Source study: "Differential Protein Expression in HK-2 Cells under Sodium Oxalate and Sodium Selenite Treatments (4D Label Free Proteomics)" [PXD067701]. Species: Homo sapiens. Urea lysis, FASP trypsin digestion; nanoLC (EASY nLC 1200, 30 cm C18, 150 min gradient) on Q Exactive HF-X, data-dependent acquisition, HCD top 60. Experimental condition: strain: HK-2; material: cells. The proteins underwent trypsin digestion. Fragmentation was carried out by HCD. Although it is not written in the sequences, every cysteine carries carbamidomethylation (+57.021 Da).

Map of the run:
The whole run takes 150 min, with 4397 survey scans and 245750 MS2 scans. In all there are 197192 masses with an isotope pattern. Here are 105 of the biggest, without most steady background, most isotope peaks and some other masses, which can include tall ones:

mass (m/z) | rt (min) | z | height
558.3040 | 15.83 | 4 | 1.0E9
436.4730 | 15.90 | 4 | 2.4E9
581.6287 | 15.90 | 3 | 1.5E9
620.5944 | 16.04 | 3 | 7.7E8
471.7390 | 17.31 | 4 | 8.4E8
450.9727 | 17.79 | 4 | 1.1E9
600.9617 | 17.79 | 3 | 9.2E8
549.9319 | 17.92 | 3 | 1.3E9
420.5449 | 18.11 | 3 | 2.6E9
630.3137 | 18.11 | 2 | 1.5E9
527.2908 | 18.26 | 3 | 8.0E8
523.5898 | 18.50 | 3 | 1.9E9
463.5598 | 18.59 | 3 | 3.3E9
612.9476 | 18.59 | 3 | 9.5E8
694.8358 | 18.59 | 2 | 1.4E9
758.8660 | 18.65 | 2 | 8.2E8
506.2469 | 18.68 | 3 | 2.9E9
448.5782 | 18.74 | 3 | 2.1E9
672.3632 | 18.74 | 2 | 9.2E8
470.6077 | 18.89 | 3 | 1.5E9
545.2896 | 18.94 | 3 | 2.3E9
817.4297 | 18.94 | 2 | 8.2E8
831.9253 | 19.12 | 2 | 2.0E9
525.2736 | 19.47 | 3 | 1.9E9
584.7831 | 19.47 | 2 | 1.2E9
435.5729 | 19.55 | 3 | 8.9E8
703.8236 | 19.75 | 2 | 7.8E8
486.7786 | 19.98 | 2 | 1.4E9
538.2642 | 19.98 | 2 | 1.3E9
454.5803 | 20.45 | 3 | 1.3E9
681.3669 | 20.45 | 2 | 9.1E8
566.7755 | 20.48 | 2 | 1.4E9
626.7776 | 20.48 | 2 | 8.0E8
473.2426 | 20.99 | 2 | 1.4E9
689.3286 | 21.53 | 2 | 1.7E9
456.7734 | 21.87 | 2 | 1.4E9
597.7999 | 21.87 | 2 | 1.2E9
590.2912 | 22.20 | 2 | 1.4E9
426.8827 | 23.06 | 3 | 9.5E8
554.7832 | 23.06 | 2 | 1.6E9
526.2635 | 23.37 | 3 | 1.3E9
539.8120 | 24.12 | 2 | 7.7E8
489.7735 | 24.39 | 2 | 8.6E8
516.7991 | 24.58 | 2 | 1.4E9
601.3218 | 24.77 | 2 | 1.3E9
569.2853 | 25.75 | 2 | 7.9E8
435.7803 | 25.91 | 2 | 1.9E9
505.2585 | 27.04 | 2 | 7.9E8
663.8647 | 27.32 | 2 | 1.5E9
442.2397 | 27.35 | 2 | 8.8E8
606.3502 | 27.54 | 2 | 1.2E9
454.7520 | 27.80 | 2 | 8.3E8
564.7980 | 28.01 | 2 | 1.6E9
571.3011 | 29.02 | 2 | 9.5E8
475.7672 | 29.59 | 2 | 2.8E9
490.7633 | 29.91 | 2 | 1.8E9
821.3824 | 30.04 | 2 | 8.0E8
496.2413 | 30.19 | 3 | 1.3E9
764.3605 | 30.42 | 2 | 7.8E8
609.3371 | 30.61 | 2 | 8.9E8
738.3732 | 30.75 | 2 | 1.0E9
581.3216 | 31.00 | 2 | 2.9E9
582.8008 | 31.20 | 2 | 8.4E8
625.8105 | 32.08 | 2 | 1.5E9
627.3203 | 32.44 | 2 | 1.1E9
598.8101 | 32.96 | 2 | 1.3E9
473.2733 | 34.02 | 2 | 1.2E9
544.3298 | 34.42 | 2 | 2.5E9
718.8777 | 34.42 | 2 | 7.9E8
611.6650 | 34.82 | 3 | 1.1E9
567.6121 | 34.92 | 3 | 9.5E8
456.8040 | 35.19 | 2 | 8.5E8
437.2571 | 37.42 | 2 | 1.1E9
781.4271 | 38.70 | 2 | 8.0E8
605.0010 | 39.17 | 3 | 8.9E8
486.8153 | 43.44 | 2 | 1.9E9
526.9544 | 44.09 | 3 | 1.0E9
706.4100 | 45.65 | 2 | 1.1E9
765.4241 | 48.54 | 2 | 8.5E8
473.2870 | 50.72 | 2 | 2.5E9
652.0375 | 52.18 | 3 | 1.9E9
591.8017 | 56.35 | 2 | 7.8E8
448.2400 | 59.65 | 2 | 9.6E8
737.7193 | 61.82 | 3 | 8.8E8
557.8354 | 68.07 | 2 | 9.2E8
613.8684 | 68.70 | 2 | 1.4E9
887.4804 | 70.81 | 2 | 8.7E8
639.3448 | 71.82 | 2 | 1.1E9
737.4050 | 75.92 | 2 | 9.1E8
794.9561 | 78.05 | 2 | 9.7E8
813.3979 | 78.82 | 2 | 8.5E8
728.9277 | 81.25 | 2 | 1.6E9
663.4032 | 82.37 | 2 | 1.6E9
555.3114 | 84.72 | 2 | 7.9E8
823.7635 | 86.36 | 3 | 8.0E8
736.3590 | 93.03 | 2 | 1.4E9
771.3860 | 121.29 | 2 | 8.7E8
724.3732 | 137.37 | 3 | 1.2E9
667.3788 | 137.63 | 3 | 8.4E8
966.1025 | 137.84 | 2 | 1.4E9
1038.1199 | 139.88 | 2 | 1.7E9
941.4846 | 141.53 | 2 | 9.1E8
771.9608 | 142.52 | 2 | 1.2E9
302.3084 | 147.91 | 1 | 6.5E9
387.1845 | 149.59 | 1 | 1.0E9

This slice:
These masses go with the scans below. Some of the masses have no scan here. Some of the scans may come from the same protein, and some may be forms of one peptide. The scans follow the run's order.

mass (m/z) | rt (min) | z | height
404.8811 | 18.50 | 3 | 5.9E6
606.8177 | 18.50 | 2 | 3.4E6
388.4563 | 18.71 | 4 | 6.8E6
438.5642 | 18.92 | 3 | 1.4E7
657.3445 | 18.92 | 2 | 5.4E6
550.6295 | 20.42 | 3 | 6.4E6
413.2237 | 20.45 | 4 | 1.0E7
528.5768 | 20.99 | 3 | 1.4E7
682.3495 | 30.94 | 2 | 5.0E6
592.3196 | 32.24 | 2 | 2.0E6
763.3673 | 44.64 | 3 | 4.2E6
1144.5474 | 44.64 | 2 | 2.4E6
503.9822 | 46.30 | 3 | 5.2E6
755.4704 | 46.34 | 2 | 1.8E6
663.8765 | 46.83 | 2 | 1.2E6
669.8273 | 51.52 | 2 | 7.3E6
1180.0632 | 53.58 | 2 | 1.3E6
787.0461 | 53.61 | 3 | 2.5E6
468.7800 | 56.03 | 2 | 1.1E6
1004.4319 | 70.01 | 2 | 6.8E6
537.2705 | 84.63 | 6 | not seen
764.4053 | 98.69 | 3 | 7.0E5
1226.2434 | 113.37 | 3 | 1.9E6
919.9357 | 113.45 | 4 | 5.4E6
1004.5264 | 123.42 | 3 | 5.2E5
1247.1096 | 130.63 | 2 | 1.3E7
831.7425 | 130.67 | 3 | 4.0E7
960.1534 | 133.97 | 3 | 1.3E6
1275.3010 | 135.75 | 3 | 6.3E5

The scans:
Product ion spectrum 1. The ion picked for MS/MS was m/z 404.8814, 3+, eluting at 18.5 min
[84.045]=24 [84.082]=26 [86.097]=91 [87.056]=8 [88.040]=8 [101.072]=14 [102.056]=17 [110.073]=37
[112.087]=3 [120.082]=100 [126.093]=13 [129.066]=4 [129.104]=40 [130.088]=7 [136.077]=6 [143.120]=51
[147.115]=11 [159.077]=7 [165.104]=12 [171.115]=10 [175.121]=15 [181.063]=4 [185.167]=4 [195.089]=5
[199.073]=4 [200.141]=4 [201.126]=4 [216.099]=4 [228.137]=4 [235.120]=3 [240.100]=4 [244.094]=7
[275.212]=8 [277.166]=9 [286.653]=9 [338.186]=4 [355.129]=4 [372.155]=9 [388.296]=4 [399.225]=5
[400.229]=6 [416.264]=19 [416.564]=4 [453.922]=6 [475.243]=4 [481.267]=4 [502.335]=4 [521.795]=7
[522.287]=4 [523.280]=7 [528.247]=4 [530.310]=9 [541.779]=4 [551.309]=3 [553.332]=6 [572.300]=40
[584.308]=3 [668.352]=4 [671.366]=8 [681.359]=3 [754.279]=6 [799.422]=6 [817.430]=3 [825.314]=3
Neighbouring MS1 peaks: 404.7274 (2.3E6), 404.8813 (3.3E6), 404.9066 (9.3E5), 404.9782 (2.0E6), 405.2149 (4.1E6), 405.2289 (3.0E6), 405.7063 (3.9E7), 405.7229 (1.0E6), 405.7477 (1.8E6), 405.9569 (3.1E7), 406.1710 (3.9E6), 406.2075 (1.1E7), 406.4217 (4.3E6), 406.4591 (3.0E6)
Ranking:
* GLNEQVPHYR (99%)
From: Casein kinase II subunit beta (CSNK2B, P67870)
What each peak is:
86.097 imm. L/I
143.120 a2
572.300 y4
110.073 imm. H
84.045 imm. E-H2O
102.056 imm. E
175.121 y1
101.072 imm. Q
171.115 b2
286.653 y4 2+
372.155 internal-NEQ
671.366 y5
87.056 imm. N
799.422 y6
136.077 imm. Y
338.186 y2
475.243 y3
112.087 imm. R-NH3

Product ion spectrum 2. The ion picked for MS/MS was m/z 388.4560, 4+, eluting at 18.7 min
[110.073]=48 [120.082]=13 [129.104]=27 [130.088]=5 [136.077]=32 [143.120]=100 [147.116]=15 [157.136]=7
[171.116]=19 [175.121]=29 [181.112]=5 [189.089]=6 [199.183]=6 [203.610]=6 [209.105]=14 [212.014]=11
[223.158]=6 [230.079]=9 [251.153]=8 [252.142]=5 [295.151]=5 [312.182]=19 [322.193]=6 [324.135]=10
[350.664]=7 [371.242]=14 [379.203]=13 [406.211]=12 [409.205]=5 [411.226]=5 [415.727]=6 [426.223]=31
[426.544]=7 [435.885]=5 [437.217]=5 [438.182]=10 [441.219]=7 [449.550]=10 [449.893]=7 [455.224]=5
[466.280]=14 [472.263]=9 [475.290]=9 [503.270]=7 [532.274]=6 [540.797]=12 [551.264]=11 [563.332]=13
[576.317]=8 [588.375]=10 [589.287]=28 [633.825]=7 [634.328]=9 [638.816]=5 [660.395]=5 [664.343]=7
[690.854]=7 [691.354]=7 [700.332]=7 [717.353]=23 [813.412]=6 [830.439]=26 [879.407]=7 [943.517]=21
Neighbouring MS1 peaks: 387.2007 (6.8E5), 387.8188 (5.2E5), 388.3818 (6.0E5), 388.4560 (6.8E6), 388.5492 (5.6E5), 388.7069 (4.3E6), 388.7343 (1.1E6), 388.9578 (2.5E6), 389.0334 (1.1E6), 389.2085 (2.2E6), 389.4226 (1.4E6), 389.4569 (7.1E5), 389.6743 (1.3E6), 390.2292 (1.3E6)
Ranking:
* AVNDAHLLQYNHR (99%)
From: Galectin-3 (LGALS3, P17931)
What each peak is:
143.120 a2
110.073 imm. H
136.077 imm. Y
426.223 y3
175.121 y1
589.287 y4
830.439 y6
717.353 y5
943.517 y7
312.182 y2
171.116 b2
209.105 internal-AH
540.797 y8 2+
438.182 internal-NDAH
324.135 internal-DAH
634.328 y10 2+ 13C
230.079 internal-ND
472.263 y7 2+
251.153 internal-HL
576.317 y9 2+
350.664 y5-NH3 2+
633.825 y10 2+
700.332 y5-NH3
691.354 y11 2+ 13C
690.854 y11 2+
322.193 internal-AHL
532.274 y8-NH3 2+
223.158 internal-HL-CO
415.727 y6 2+
813.412 y6-NH3
409.205 y3-NH3
295.151 y4 2+
181.112 internal-AH-CO
437.217 internal-DAHL

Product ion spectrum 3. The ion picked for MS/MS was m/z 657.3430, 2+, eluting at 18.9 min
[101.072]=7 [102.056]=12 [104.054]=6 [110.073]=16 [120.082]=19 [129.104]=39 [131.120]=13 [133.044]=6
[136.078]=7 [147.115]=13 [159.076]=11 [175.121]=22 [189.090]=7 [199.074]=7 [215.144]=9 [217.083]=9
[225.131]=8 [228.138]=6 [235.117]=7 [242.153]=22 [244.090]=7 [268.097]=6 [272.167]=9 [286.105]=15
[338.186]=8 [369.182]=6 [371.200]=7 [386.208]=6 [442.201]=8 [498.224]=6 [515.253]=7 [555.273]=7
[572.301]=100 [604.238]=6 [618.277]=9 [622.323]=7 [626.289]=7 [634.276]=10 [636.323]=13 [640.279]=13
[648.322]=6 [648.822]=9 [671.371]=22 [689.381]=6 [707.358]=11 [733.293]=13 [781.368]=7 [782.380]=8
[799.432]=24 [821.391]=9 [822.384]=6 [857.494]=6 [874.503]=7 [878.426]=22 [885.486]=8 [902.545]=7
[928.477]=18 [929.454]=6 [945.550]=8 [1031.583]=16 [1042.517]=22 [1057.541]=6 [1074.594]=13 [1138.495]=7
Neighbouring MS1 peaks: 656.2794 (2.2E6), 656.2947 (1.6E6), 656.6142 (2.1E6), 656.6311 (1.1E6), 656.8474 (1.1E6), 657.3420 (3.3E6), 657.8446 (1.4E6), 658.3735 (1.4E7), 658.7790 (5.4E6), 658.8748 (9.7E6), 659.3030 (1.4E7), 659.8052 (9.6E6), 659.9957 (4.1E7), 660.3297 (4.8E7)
Relative to scan 1, this peptide measures about 101.05 Da heavier. The peaks in common include that scan's y1, y2, y4, y5 and y6. Moved by the same mass: that scan's b2 to 272.167 (b3 here).
Ranking:
* TGLNEQVPHYR (99%)
From: Casein kinase II subunit beta (CSNK2B, P67870)
What each peak is:
572.301 y4
799.432 y6
175.121 y1
671.371 y5
1042.517 y8
928.477 y7
110.073 imm. H
102.056 imm. E
159.076 b2
272.167 b3
338.186 y2
101.072 imm. Q
555.273 y4-NH3
626.289 b6-NH3
136.078 imm. Y
515.253 b5
369.182 b4-NH3
498.224 b5-NH3
228.138 internal-LN
386.208 b4

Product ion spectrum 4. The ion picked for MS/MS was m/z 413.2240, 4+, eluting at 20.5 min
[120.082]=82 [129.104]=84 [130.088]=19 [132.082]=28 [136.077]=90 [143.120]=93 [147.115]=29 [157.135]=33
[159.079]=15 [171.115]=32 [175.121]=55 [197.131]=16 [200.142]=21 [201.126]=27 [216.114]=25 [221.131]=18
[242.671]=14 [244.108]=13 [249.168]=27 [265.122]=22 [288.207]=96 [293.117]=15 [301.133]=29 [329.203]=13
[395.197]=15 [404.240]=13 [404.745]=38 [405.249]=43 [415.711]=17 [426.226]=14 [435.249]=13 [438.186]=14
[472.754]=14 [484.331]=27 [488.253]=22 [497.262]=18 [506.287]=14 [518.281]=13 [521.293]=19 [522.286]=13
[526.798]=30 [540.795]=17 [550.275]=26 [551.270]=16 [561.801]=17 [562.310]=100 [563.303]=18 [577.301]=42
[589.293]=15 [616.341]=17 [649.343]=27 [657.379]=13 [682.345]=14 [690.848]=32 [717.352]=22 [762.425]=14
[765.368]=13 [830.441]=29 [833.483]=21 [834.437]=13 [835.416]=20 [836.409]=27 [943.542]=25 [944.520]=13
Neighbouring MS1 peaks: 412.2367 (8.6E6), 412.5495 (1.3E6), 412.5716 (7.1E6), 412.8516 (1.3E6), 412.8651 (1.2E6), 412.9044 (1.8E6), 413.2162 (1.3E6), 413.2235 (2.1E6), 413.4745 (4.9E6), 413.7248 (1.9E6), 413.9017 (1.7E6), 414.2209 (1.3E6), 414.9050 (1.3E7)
Against scan 2, the neutral mass is about 99.07 Da heavier. Shared peaks include that scan's y1, y3, y4, y5, y6, y8 2+ and y11 2+.
Ranking:
* VAVNDAHLLQYNHR (99%)
From: Galectin-3 (LGALS3, P17931)
What each peak is:
143.120 a2
136.077 imm. Y
175.121 y1
171.115 b2
690.848 y11 2+
830.441 y6
717.352 y5
540.795 y8 2+
589.293 y4
426.226 y3
522.286 b10-H2O 2+

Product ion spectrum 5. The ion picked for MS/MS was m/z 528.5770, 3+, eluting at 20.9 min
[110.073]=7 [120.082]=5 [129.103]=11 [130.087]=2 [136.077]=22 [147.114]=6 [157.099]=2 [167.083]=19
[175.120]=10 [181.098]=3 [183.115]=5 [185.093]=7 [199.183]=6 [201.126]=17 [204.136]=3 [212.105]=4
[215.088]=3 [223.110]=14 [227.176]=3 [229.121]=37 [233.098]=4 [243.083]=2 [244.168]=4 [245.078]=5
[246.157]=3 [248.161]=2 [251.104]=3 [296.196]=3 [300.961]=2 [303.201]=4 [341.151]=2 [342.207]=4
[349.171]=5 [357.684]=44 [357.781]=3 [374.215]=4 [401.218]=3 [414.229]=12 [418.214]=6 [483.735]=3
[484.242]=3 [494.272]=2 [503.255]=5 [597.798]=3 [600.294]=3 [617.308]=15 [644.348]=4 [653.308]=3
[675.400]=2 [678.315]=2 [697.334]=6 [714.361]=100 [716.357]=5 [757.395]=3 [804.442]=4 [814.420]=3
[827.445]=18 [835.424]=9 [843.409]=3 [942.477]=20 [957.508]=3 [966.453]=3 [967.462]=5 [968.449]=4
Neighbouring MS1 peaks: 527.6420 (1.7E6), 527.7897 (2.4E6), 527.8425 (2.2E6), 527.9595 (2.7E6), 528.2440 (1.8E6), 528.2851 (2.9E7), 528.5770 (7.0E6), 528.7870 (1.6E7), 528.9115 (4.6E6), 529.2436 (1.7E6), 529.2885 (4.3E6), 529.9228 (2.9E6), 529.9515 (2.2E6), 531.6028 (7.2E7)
Ranking:
* EMEDLMSSKDDVGK (80%)
From: Myosin-9 (MYH9, P35579), if the peptide is right
What each peak is:
129.103 y1-H2O
835.424 y8
147.114 y1
418.214 y8 2+
303.201 y3
233.098 a2
204.136 y2
966.453 y9
653.308 y12-H2O 2+
483.735 y9 2+
597.798 y11 2+
130.087 y1-NH3
243.083 b2-H2O

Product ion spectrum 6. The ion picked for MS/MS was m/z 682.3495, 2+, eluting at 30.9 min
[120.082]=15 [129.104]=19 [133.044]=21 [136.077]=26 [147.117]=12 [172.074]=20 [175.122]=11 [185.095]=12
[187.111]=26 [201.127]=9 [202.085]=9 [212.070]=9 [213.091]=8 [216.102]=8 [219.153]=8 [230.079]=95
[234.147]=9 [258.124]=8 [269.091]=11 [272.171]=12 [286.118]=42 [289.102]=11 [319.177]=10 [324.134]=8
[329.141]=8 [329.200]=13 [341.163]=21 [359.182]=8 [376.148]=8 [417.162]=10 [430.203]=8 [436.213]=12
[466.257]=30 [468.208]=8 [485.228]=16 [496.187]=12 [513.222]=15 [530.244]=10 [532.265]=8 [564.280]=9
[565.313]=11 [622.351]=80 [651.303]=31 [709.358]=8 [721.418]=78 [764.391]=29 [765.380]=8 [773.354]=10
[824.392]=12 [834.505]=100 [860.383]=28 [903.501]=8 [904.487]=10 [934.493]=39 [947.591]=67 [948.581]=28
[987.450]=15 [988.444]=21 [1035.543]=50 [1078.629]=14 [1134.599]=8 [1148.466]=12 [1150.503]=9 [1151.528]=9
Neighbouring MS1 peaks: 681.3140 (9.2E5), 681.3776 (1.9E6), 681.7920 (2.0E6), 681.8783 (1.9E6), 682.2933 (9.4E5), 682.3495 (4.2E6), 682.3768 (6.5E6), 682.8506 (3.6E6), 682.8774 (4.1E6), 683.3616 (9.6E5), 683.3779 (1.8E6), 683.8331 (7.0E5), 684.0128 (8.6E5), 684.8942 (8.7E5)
Ranking:
* DNVTGLLSQSDSK (99%)
From: Myosin-9 (MYH9, P35579)
What each peak is:
230.079 b2
1035.543 y10
934.493 y9
651.303 y6
764.391 y7
129.104 y1-H2O
436.213 y4
147.117 y1
234.147 y2
202.085 a2
212.070 b2-H2O
1134.599 y11
430.203 b4

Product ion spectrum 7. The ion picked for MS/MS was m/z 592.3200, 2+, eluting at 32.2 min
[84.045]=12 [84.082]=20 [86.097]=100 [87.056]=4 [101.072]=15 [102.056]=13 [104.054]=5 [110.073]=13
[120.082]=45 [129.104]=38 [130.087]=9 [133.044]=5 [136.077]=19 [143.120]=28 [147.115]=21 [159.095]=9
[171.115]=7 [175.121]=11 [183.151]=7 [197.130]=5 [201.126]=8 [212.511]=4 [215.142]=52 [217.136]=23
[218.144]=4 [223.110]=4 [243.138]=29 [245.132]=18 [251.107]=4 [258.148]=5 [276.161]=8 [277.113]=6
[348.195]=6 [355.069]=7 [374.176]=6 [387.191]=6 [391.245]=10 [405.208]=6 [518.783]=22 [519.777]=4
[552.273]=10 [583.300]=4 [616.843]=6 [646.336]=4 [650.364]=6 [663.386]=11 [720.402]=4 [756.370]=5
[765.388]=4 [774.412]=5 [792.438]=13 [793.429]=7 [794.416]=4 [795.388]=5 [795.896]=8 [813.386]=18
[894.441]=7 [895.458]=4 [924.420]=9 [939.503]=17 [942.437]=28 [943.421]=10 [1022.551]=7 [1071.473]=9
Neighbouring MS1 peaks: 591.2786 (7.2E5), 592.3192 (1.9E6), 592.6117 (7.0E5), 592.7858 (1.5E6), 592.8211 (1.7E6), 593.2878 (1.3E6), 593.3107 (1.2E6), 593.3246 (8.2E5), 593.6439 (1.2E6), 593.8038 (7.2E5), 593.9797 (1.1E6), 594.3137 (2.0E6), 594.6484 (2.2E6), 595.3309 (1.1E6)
Ranking:
* FPFESGKPFK (99%)
From: Galectin-3 (LGALS3, P17931)
What each peak is:
120.082 imm. F
129.104 y1-H2O
217.136 a2
518.783 y9 2+
147.115 y1
84.082 imm. K-NH3
245.132 b2
939.503 y8
102.056 imm. E
792.438 y7
84.045 imm. E-H2O
663.386 y6
130.087 y1-NH3
374.176 internal-PFE

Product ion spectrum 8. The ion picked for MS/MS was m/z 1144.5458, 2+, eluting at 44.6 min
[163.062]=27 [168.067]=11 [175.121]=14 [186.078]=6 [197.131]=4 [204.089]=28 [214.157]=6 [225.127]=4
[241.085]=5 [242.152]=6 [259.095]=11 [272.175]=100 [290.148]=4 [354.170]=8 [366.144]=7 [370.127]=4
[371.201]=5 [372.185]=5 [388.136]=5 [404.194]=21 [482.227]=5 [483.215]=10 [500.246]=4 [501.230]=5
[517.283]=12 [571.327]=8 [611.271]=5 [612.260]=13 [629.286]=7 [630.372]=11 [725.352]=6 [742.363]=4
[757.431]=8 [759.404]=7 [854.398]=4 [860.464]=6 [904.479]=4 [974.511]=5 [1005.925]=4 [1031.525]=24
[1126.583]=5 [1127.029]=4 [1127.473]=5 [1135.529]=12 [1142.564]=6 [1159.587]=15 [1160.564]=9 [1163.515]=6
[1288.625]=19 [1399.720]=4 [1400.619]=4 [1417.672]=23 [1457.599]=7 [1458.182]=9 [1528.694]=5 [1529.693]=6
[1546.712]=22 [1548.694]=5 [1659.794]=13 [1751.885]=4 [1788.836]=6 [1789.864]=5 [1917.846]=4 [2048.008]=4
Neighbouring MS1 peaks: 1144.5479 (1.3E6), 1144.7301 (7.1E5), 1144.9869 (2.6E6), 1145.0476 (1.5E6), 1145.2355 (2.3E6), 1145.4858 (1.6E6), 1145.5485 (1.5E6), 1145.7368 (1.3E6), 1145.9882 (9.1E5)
Ranking:
* QLEEELEEEQGNTELINDR (99%)
From: Myosin-9 (MYH9, P35579)
What each peak is:
1031.525 y9
1417.672 y12
1546.712 y13
404.194 y3
1288.625 y11
1159.587 y10
175.121 y1
1659.794 y14
612.260 b5-NH3
517.283 y4
1135.529 parent-H2O 2+
259.095 internal-EE
630.372 y5
483.215 b4-NH3
354.170 b3-NH3
629.286 b5
759.404 y6
1142.564 y10-NH3
214.157 a2
725.352 b6-NH3
1788.836 y15
242.152 b2
1529.693 y13-NH3
860.464 y7
241.085 internal-EE-H2O
388.136 internal-EEE
611.271 b5-H2O
974.511 y8
371.201 b3
1528.694 y13-H2O
482.227 b4-H2O
742.363 b6
1400.619 y12-NH3
290.148 y2
854.398 b7-NH3
370.127 internal-EEE-H2O
500.246 y4-NH3
225.127 b2-NH3

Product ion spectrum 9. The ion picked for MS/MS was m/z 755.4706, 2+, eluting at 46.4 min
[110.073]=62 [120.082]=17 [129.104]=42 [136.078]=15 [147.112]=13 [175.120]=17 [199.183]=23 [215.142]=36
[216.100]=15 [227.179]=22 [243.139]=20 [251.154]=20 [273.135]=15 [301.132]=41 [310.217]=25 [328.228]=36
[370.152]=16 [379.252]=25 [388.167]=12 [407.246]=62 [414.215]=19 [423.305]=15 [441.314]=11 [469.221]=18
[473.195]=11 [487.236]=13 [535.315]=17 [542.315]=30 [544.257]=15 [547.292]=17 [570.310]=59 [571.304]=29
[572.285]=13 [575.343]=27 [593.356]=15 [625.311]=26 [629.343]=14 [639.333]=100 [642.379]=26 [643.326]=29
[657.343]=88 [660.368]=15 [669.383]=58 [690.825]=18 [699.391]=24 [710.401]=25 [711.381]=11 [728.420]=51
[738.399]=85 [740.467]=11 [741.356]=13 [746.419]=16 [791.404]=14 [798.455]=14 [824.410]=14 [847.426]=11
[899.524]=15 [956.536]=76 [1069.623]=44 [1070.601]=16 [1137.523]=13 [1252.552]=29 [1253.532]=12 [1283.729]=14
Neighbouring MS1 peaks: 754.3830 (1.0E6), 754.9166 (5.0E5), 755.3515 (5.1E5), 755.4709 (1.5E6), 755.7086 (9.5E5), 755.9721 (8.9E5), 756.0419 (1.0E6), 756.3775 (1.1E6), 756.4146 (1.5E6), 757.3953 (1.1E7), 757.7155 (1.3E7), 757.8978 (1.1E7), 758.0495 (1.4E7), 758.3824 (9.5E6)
Ranking:
* LITILGTVKPNANR (99%)
From: Galectin-3 (LGALS3, P17931)
What each peak is:
956.536 y9
1069.623 y10
328.228 b3
571.304 y5
642.379 y12 2+
310.217 b3-H2O
699.391 y6
199.183 a2
227.179 b2
175.120 y1
535.315 y10 2+
423.305 b4-H2O
899.524 y8
1283.729 y12
798.455 y7
441.314 b4

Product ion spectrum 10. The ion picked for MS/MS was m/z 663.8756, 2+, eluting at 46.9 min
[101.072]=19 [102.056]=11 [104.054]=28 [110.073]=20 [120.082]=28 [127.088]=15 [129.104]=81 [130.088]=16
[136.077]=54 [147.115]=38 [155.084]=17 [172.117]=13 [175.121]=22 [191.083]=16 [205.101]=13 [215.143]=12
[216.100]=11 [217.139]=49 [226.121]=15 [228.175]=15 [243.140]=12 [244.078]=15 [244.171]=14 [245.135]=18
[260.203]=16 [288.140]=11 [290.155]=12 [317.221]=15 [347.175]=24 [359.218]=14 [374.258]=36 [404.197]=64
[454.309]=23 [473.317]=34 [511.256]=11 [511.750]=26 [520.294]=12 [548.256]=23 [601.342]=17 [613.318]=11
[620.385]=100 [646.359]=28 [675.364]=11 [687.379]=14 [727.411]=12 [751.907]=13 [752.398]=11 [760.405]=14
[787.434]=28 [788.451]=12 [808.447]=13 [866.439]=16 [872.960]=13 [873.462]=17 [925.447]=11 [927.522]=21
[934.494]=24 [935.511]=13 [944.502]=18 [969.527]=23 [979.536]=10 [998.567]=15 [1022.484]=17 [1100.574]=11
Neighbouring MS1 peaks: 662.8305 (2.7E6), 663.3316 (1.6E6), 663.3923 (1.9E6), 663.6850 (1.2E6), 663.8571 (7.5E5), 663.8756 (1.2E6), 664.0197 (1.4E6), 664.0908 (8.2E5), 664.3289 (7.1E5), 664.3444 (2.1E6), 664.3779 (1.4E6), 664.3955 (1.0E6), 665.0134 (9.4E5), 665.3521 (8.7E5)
Ranking:
* AGSLASLSDAPPLK (90%)
From: Centrosomal protein 43 (CEP43, O95684)
What each peak is:
129.104 y1-H2O
147.115 y1
454.309 y4
927.522 y9
101.072 a2
130.088 y1-NH3
260.203 y2
998.567 y10
687.379 b8
727.411 y7
216.100 b3

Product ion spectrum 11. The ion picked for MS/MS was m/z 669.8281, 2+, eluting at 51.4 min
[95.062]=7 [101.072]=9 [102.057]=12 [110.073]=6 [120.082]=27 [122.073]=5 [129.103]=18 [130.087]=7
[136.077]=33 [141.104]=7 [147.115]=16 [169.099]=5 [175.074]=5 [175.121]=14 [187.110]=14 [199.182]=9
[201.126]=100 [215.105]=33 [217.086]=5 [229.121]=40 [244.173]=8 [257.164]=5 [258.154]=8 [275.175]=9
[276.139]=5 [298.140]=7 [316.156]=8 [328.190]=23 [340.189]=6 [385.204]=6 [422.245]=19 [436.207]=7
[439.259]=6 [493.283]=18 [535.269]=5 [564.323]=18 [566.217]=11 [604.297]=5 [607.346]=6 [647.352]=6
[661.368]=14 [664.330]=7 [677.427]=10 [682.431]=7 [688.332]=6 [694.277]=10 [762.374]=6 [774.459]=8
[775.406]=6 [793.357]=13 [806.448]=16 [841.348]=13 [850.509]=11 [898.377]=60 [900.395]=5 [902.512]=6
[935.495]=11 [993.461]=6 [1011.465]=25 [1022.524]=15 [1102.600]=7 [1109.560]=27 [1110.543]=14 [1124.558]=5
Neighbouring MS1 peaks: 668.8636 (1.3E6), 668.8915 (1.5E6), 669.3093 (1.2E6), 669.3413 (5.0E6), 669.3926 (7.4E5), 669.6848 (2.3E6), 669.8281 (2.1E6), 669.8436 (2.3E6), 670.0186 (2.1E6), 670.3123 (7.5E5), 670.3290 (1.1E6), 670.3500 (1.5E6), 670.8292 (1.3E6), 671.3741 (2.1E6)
Ranking:
* DVIIGFQACCR (99%)
From: Myosin-9 (MYH9, P35579)
What each peak is:
898.377 y7
215.105 b2
120.082 imm. F
1011.465 y8
328.190 b3
175.121 y1
187.110 a2
841.348 y6
566.217 y4
694.277 y5
101.072 imm. Q
1124.558 y9

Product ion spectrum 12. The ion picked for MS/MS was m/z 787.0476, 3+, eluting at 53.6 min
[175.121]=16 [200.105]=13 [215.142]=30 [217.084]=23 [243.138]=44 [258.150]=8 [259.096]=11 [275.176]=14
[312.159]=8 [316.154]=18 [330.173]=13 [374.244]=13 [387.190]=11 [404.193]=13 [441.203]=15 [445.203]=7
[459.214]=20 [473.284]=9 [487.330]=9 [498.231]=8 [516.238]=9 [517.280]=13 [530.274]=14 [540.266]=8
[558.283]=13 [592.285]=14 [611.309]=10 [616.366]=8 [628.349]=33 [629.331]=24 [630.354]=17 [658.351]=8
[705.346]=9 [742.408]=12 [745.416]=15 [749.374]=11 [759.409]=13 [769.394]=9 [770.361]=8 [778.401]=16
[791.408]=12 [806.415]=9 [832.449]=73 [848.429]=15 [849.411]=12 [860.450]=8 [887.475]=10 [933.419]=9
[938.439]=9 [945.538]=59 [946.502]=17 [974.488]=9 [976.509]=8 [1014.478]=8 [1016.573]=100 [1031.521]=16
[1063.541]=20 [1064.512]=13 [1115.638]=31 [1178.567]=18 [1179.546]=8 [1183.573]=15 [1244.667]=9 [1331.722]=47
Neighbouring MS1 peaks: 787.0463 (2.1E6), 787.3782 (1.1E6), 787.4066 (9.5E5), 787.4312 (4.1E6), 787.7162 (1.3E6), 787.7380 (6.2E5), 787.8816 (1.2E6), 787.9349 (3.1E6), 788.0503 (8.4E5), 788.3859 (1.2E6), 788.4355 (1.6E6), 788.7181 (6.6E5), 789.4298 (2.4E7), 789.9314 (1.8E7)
Against scan 8, this peptide measures about 71.04 Da heavier. The peaks in common include scan 8's y1, y3, y4, y6, y7 and y9.
Ranking:
* AQLEEELEEEQGNTELINDR (90%)
From: Myosin-9 (MYH9, P35579)
What each peak is:
630.354 y5
175.121 y1
1031.521 y9
759.409 y6
517.280 y4
404.193 y3
200.105 b2
974.488 y8
860.450 y7
1014.478 y9-NH3

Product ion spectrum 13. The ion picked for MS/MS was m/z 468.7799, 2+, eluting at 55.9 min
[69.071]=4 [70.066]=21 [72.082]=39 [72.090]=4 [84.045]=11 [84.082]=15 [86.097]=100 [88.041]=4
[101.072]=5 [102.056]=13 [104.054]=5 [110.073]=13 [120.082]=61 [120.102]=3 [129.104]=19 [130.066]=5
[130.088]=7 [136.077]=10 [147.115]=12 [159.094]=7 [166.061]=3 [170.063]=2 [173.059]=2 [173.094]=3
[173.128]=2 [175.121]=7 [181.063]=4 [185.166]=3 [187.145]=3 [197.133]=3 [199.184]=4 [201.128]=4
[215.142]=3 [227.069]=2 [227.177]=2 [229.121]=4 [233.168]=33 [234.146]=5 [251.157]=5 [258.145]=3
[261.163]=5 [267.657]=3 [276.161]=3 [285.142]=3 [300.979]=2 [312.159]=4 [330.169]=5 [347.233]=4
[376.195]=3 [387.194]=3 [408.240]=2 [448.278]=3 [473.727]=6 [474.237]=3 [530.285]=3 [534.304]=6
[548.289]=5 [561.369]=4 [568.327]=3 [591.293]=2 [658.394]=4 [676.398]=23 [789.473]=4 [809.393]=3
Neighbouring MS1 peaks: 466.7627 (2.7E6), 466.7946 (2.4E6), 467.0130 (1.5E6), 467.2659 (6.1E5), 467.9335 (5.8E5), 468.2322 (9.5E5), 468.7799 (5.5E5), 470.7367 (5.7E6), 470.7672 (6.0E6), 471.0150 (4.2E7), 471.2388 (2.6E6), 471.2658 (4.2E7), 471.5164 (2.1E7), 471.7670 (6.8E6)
Ranking:
* FIDLTLSK (99%)
From: GTP-binding protein 4 (GTPBP4, Q9BZE4)
What each peak is:
86.097 imm. L/I
120.082 imm. F
233.168 a2
676.398 y6
129.104 y1-H2O
84.082 imm. K-NH3
147.115 y1
130.088 y1-NH3
234.146 y2
261.163 b2
330.169 internal-DLT
229.121 internal-ID
789.473 y7
347.233 y3
88.041 imm. D
312.159 internal-DLT-H2O
561.369 y5
201.128 internal-LS
658.394 y6-H2O
187.145 internal-LT-CO
376.195 b3
215.142 internal-LT
448.278 y4
197.133 internal-LT-H2O

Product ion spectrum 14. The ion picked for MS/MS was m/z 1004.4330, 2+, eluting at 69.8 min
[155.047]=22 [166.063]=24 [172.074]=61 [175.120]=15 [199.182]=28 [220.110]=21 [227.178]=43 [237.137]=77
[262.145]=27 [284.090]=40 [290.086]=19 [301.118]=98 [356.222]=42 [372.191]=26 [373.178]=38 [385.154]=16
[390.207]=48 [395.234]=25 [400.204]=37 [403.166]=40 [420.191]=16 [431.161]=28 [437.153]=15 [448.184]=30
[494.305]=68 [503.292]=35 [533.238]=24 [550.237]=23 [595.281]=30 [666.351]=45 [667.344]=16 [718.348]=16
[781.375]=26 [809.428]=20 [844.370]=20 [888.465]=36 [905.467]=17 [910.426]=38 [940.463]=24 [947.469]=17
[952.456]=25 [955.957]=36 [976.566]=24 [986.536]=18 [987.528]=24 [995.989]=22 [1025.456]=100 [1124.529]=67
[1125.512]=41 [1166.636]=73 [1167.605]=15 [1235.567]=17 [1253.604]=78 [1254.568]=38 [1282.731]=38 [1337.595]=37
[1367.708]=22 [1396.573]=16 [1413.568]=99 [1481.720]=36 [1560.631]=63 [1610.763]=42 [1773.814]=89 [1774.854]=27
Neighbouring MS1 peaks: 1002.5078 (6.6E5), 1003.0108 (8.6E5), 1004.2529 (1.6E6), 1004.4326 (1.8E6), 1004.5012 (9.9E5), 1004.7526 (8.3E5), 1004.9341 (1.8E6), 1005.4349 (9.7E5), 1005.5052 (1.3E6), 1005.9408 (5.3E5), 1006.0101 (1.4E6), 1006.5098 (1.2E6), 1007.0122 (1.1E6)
Ranking:
* GNEFFCEVDEDYIQDK (99%)
From: Casein kinase II subunit beta (CSNK2B, P67870)
What each peak is:
1025.456 y8
1413.568 y11
301.118 b3
1124.529 y9
1560.631 y12
172.074 b2
390.207 y3
666.351 y5
284.090 b3-NH3
910.426 y7
373.178 y3-NH3
503.292 y4
448.184 b4
431.161 b4-NH3
262.145 y2
372.191 y3-H2O
781.375 y6
155.047 b2-NH3
1235.567 y10-H2O
1396.573 y11-NH3
420.191 a4
437.153 internal-FCE

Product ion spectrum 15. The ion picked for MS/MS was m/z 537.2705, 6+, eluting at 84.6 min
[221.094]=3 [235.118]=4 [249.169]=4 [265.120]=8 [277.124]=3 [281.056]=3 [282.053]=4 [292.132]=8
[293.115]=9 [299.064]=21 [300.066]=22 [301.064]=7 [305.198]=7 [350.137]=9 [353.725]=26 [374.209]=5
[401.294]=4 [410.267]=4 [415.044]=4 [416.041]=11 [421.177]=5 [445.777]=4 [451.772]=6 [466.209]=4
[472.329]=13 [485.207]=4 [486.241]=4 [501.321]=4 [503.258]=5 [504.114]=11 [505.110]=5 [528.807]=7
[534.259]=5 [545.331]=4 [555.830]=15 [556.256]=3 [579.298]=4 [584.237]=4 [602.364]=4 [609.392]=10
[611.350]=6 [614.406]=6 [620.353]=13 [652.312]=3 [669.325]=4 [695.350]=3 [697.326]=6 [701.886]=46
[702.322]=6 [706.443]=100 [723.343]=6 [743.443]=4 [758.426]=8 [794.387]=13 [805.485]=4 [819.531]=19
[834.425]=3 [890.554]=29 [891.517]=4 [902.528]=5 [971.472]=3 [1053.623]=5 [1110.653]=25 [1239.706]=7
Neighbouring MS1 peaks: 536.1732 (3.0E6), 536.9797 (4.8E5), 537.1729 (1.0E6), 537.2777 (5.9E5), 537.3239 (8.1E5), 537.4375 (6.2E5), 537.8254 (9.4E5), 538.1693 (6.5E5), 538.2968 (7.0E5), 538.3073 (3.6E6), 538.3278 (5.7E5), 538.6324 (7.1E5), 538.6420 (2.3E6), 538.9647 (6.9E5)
Ranking: not identified

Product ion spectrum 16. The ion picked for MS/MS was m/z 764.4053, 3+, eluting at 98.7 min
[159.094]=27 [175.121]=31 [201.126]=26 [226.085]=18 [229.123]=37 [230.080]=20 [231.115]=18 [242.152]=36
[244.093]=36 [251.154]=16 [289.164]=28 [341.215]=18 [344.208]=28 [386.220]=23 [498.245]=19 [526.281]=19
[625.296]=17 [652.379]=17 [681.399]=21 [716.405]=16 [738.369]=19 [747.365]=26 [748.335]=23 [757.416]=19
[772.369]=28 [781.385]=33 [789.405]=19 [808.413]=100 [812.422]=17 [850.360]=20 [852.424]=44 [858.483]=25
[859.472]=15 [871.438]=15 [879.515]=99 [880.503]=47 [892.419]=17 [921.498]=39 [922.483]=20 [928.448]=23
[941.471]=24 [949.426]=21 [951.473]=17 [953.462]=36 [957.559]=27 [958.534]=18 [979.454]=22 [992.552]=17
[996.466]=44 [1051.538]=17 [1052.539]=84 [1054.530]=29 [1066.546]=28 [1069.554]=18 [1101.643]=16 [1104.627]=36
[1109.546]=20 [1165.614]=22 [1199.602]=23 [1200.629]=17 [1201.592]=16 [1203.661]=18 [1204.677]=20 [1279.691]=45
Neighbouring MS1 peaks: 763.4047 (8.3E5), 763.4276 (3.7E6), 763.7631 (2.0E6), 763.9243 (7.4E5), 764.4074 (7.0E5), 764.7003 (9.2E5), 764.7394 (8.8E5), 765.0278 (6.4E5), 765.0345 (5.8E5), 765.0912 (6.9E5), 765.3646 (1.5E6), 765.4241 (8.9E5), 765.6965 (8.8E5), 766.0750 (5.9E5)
Ranking:
* LQVELDNVTGLLSQSDSKSSK[Carbamyl] (35%)
From: Myosin-9 (MYH9, P35579), if the peptide is right
What each peak is:
1052.539 b10-NH3
996.466 y9
242.152 b2
1165.614 b11-NH3
1109.546 y10
341.215 b3
1069.554 b10
1051.538 b20 2+
812.422 b7

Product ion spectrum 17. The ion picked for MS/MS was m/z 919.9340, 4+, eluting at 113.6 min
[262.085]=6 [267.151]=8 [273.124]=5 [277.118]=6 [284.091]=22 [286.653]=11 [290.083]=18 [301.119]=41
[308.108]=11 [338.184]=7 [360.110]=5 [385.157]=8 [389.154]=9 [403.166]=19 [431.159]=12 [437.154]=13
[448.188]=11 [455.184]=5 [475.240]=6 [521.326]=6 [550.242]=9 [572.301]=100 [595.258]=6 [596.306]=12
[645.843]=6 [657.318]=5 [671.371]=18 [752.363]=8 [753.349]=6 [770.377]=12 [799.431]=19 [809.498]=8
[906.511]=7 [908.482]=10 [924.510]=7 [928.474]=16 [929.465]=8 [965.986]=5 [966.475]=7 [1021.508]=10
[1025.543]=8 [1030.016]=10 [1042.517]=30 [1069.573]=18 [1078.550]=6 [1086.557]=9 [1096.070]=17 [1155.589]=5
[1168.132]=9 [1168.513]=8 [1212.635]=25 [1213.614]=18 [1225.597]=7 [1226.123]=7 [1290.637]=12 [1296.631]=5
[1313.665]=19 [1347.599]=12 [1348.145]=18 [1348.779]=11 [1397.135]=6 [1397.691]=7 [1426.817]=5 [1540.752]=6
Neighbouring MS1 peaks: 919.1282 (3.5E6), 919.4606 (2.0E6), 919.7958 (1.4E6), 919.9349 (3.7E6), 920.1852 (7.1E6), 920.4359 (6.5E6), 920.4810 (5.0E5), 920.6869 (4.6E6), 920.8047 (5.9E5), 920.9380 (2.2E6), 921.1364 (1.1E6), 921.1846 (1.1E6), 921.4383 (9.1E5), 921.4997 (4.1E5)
Relative to scan 3, this peptide measures about 2363.04 Da heavier. Shared peaks include scan 3's y2, y4, y5, y6, y7 and y8.
Ranking:
* GNEFFCEVDEDYIQDKFNLTGLNEQVPHYR (99%)
From: Casein kinase II subunit beta (CSNK2B, P67870)
What each peak is:
572.301 y4
301.119 b3
1042.517 y8
1212.635 y10
284.091 b3-NH3
1313.665 y11
799.431 y6
290.083 internal-CE
671.371 y5
928.474 y7
437.154 internal-FCE
431.159 b4-NH3
308.108 internal-FC
448.188 b4
286.653 y4 2+
1021.508 y17-NH3 2+
1030.016 y17 2+
908.482 y15 2+
389.154 internal-CEV
1086.557 y18 2+
267.151 y6 3+
1225.597 y20 2+
338.184 y2
595.258 b5
277.118 internal-EF
475.240 y3
965.986 y16 2+
1155.589 y9
273.124 a3
1296.631 y11-NH3
360.110 internal-DED

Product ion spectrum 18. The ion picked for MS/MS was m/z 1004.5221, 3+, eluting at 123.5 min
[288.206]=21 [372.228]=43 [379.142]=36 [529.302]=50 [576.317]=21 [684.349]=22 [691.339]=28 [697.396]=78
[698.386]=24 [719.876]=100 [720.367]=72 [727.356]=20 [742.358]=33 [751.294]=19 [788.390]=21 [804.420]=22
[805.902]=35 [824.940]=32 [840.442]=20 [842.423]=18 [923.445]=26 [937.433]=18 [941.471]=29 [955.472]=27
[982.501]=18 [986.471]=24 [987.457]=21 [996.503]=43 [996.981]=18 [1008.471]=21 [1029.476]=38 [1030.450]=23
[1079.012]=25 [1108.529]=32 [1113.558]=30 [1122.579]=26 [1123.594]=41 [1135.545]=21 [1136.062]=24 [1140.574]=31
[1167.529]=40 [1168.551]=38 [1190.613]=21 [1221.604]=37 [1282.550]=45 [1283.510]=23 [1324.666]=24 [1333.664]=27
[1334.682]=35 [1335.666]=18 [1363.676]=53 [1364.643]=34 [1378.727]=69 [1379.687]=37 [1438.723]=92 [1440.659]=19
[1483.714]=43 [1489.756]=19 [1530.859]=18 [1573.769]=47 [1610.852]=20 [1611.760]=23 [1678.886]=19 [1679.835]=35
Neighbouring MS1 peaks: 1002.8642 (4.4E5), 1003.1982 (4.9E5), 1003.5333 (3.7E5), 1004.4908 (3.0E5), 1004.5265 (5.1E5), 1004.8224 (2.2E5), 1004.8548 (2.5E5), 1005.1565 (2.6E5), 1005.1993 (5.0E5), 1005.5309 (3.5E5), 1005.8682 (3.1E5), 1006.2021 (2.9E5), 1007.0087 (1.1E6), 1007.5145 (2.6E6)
Ranking:
* VDCSGLGPHIMPVPIPLDTAHLDLSSNR (90%)
From: Tsukushi (TSKU, Q8WUA8)
What each peak is:
719.876 y13 2+
1438.723 y13
1363.676 b13
1573.769 b15
1167.529 b11
824.940 y15 2+
1113.558 y10
941.471 y8
691.339 y6
1324.666 y12-NH3
804.420 y7
1190.613 y22 2+
576.317 y5

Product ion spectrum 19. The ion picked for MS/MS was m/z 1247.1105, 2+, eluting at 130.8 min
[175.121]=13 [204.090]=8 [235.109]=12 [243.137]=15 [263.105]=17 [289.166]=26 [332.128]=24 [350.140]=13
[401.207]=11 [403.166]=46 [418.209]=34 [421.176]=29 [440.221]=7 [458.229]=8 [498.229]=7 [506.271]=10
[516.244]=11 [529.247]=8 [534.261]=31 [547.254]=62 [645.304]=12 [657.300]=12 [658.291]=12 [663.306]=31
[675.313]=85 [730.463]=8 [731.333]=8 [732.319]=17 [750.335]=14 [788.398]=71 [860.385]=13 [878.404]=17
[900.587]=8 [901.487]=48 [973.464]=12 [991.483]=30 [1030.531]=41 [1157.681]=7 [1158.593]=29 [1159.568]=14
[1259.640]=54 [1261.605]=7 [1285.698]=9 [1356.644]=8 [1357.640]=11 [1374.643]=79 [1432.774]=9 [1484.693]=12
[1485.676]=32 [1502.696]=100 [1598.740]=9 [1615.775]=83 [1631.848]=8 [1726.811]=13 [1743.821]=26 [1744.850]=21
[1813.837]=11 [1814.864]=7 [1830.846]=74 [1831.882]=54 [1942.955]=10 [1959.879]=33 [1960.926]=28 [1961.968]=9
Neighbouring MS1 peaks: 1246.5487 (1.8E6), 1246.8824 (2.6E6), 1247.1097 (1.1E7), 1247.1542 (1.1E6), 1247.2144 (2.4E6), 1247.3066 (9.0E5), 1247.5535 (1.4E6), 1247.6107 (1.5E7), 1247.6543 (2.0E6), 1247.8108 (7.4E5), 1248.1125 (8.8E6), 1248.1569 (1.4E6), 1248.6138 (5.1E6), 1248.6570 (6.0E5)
Ranking:
* DFSALESQLQDTQELLQEENR (99%)
From: Myosin-9 (MYH9, P35579)
What each peak is:
1502.696 y12
675.313 y5
1374.643 y11
788.398 y6
547.254 y4
1259.640 y10
901.487 y7
403.166 b4-H2O
1030.531 y8
418.209 y3
1485.676 y12-NH3
534.261 b5
663.306 b6
991.483 b9
421.176 b4
1158.593 y9
289.166 y2
332.128 b3-H2O
732.319 b7-H2O
263.105 b2
878.404 b8
243.137 internal-LE
750.335 b7
1726.811 y14-NH3
860.385 b8-H2O
175.121 y1
350.140 b3
1484.693 y12-H2O
657.300 y5-H2O
235.109 a2
973.464 b9-H2O
645.304 b6-H2O
658.291 y5-NH3
1357.640 y11-NH3
401.207 internal-SALE
516.244 b5-H2O
1942.955 y16-NH3
458.229 internal-LESQ
529.247 y4-H2O
1356.644 y11-H2O

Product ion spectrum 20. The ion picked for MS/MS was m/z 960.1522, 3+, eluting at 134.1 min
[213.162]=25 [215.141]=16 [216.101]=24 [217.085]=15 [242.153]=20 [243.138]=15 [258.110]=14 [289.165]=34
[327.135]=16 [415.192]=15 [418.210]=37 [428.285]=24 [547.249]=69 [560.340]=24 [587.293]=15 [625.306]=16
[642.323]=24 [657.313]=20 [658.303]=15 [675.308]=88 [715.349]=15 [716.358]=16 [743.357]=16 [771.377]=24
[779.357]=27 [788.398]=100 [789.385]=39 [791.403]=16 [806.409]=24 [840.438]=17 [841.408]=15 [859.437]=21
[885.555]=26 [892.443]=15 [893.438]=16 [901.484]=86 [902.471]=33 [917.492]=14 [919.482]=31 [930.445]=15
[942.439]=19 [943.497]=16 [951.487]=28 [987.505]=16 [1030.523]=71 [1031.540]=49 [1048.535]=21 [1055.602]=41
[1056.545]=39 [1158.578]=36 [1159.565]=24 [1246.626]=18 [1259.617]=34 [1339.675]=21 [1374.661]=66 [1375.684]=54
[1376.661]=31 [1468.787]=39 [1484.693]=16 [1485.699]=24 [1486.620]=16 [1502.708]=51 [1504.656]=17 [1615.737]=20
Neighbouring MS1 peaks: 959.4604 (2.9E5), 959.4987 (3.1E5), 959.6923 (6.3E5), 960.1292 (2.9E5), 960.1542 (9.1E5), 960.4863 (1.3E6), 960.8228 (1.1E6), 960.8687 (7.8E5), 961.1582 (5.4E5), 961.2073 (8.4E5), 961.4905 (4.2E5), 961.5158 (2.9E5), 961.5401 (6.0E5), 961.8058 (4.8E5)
Relative to scan 19, this peptide measures about 385.23 Da heavier. Shared peaks include scan 19's y5, y6, y7, y8, y9, y10, y11 and y12. Moved by the same mass: that scan's b4 to 806.409 (b7 here), b5 to 919.482 (b8 here), b6 to 1048.535 (b9 here).
Ranking:
* LTK[Carbamyl]DFSALESQLQDTQELLQEENR (90%)
From: Myosin-9 (MYH9, P35579)
What each peak is:
788.398 y6
675.308 y5
901.484 y7
1030.523 y8
547.249 y4
1374.661 y11
1502.708 y12
789.385 b7-NH3
418.210 y3
1158.578 y9
289.165 y2
1259.617 y10
902.471 b8-NH3
919.482 b8
1485.699 y12-NH3
771.377 y6-NH3
216.101 internal-SQ
806.409 b7
1048.535 b9
242.153 internal-QL
1246.626 b11-NH3
743.357 y12-NH3 2+
215.141 b2
1484.693 y12-H2O
217.085 internal-ES
258.110 internal-QE

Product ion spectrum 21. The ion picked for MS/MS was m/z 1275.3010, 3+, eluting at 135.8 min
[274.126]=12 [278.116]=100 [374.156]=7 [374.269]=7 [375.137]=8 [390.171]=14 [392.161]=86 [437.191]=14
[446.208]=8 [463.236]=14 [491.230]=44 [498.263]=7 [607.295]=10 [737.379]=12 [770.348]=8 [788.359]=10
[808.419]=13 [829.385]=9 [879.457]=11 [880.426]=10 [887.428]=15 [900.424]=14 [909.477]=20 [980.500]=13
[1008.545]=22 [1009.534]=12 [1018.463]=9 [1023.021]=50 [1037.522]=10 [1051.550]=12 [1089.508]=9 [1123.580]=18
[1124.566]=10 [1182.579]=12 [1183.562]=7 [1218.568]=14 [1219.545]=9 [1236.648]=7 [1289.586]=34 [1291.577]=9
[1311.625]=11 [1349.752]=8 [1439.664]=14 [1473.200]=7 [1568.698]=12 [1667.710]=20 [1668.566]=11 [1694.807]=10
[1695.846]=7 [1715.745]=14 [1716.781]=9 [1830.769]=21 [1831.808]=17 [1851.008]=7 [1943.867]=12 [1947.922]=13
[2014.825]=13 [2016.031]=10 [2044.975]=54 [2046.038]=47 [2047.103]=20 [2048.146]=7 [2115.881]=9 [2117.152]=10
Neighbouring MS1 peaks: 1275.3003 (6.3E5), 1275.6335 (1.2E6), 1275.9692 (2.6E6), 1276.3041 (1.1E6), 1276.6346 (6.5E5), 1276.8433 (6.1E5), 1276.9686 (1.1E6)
Ranking:
* NYNVPYEPDSVVMAEAPPGVETDLIDVGFTDDVKK (90%)
From: IST1 homolog (IST1, P53990)
What each peak is:
278.116 b2
392.161 b3
491.230 b4
1008.545 y9
909.477 y8
1123.580 y10
463.236 a4
390.171 internal-PYE
375.137 b3-NH3
1349.752 y12
498.263 internal-PDSVV
Probable co-eluting peptide: LCYVALDFEQEMATAASSSSLEK (2+), giving b2 274.126, b3 437.191, b5 607.295, y7 737.379, y9 879.457, y10 980.500, y12 1182.579, y13 1311.625

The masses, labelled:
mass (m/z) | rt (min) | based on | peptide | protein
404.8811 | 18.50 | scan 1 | GLNEQVPHYR | CSNK2B
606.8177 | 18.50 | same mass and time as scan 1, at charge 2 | GLNEQVPHYR | CSNK2B
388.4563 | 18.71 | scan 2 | AVNDAHLLQYNHR | LGALS3
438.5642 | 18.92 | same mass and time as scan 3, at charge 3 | TGLNEQVPHYR | CSNK2B
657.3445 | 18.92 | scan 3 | TGLNEQVPHYR | CSNK2B
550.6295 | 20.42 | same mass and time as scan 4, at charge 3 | VAVNDAHLLQYNHR | LGALS3
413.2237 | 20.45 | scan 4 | VAVNDAHLLQYNHR | LGALS3
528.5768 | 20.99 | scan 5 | EMEDLMSSKDDVGK (uncertain) | MYH9, if the peptide is right
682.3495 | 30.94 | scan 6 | DNVTGLLSQSDSK | MYH9
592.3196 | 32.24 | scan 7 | FPFESGKPFK | LGALS3
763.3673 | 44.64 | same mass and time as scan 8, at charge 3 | QLEEELEEEQGNTELINDR | MYH9
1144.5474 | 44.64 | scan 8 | QLEEELEEEQGNTELINDR | MYH9
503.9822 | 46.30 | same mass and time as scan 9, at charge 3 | LITILGTVKPNANR | LGALS3
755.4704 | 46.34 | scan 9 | LITILGTVKPNANR | LGALS3
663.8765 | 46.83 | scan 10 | AGSLASLSDAPPLK | CEP43
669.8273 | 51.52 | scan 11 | DVIIGFQACCR | MYH9
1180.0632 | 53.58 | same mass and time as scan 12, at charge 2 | AQLEEELEEEQGNTELINDR | MYH9
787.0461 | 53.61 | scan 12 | AQLEEELEEEQGNTELINDR | MYH9
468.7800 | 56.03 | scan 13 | FIDLTLSK | GTPBP4
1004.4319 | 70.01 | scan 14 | GNEFFCEVDEDYIQDK | CSNK2B
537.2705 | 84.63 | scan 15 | unknown | -
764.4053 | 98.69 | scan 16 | LQVELDNVTGLLSQSDSKSSK[Carbamyl] (only a guess) | MYH9, if the peptide is right
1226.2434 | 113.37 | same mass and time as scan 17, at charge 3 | GNEFFCEVDEDYIQDKFNLTGLNEQVPHYR | CSNK2B
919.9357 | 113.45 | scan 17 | GNEFFCEVDEDYIQDKFNLTGLNEQVPHYR | CSNK2B
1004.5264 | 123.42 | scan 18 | VDCSGLGPHIMPVPIPLDTAHLDLSSNR | TSKU
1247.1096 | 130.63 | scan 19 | DFSALESQLQDTQELLQEENR | MYH9
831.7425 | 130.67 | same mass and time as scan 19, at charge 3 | DFSALESQLQDTQELLQEENR | MYH9
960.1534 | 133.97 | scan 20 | LTK[Carbamyl]DFSALESQLQDTQELLQEENR | MYH9
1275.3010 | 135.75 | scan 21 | NYNVPYEPDSVVMAEAPPGVETDLIDVGFTDDVKK | IST1

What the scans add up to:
- Scans 1, 3, 14 and 17: 4 peptides of Casein kinase II subunit beta (CSNK2B, P67870). These scans cover residues 18-47 of its 215 residues.
- Scans 2, 4, 7 and 9: 4 peptides of Galectin-3 (LGALS3, P17931). These scans cover residues 131-144, 190-199 and 211-224 of its 250 residues.
- Scans 6, 8, 11, 12, 19 and 20: 6 peptides of Myosin-9 (MYH9, P35579). These scans cover residues 781-791, 1283-1295, 1299-1322 and 1732-1751 of its 1960 residues. Scans 5 and 16 may belong here too.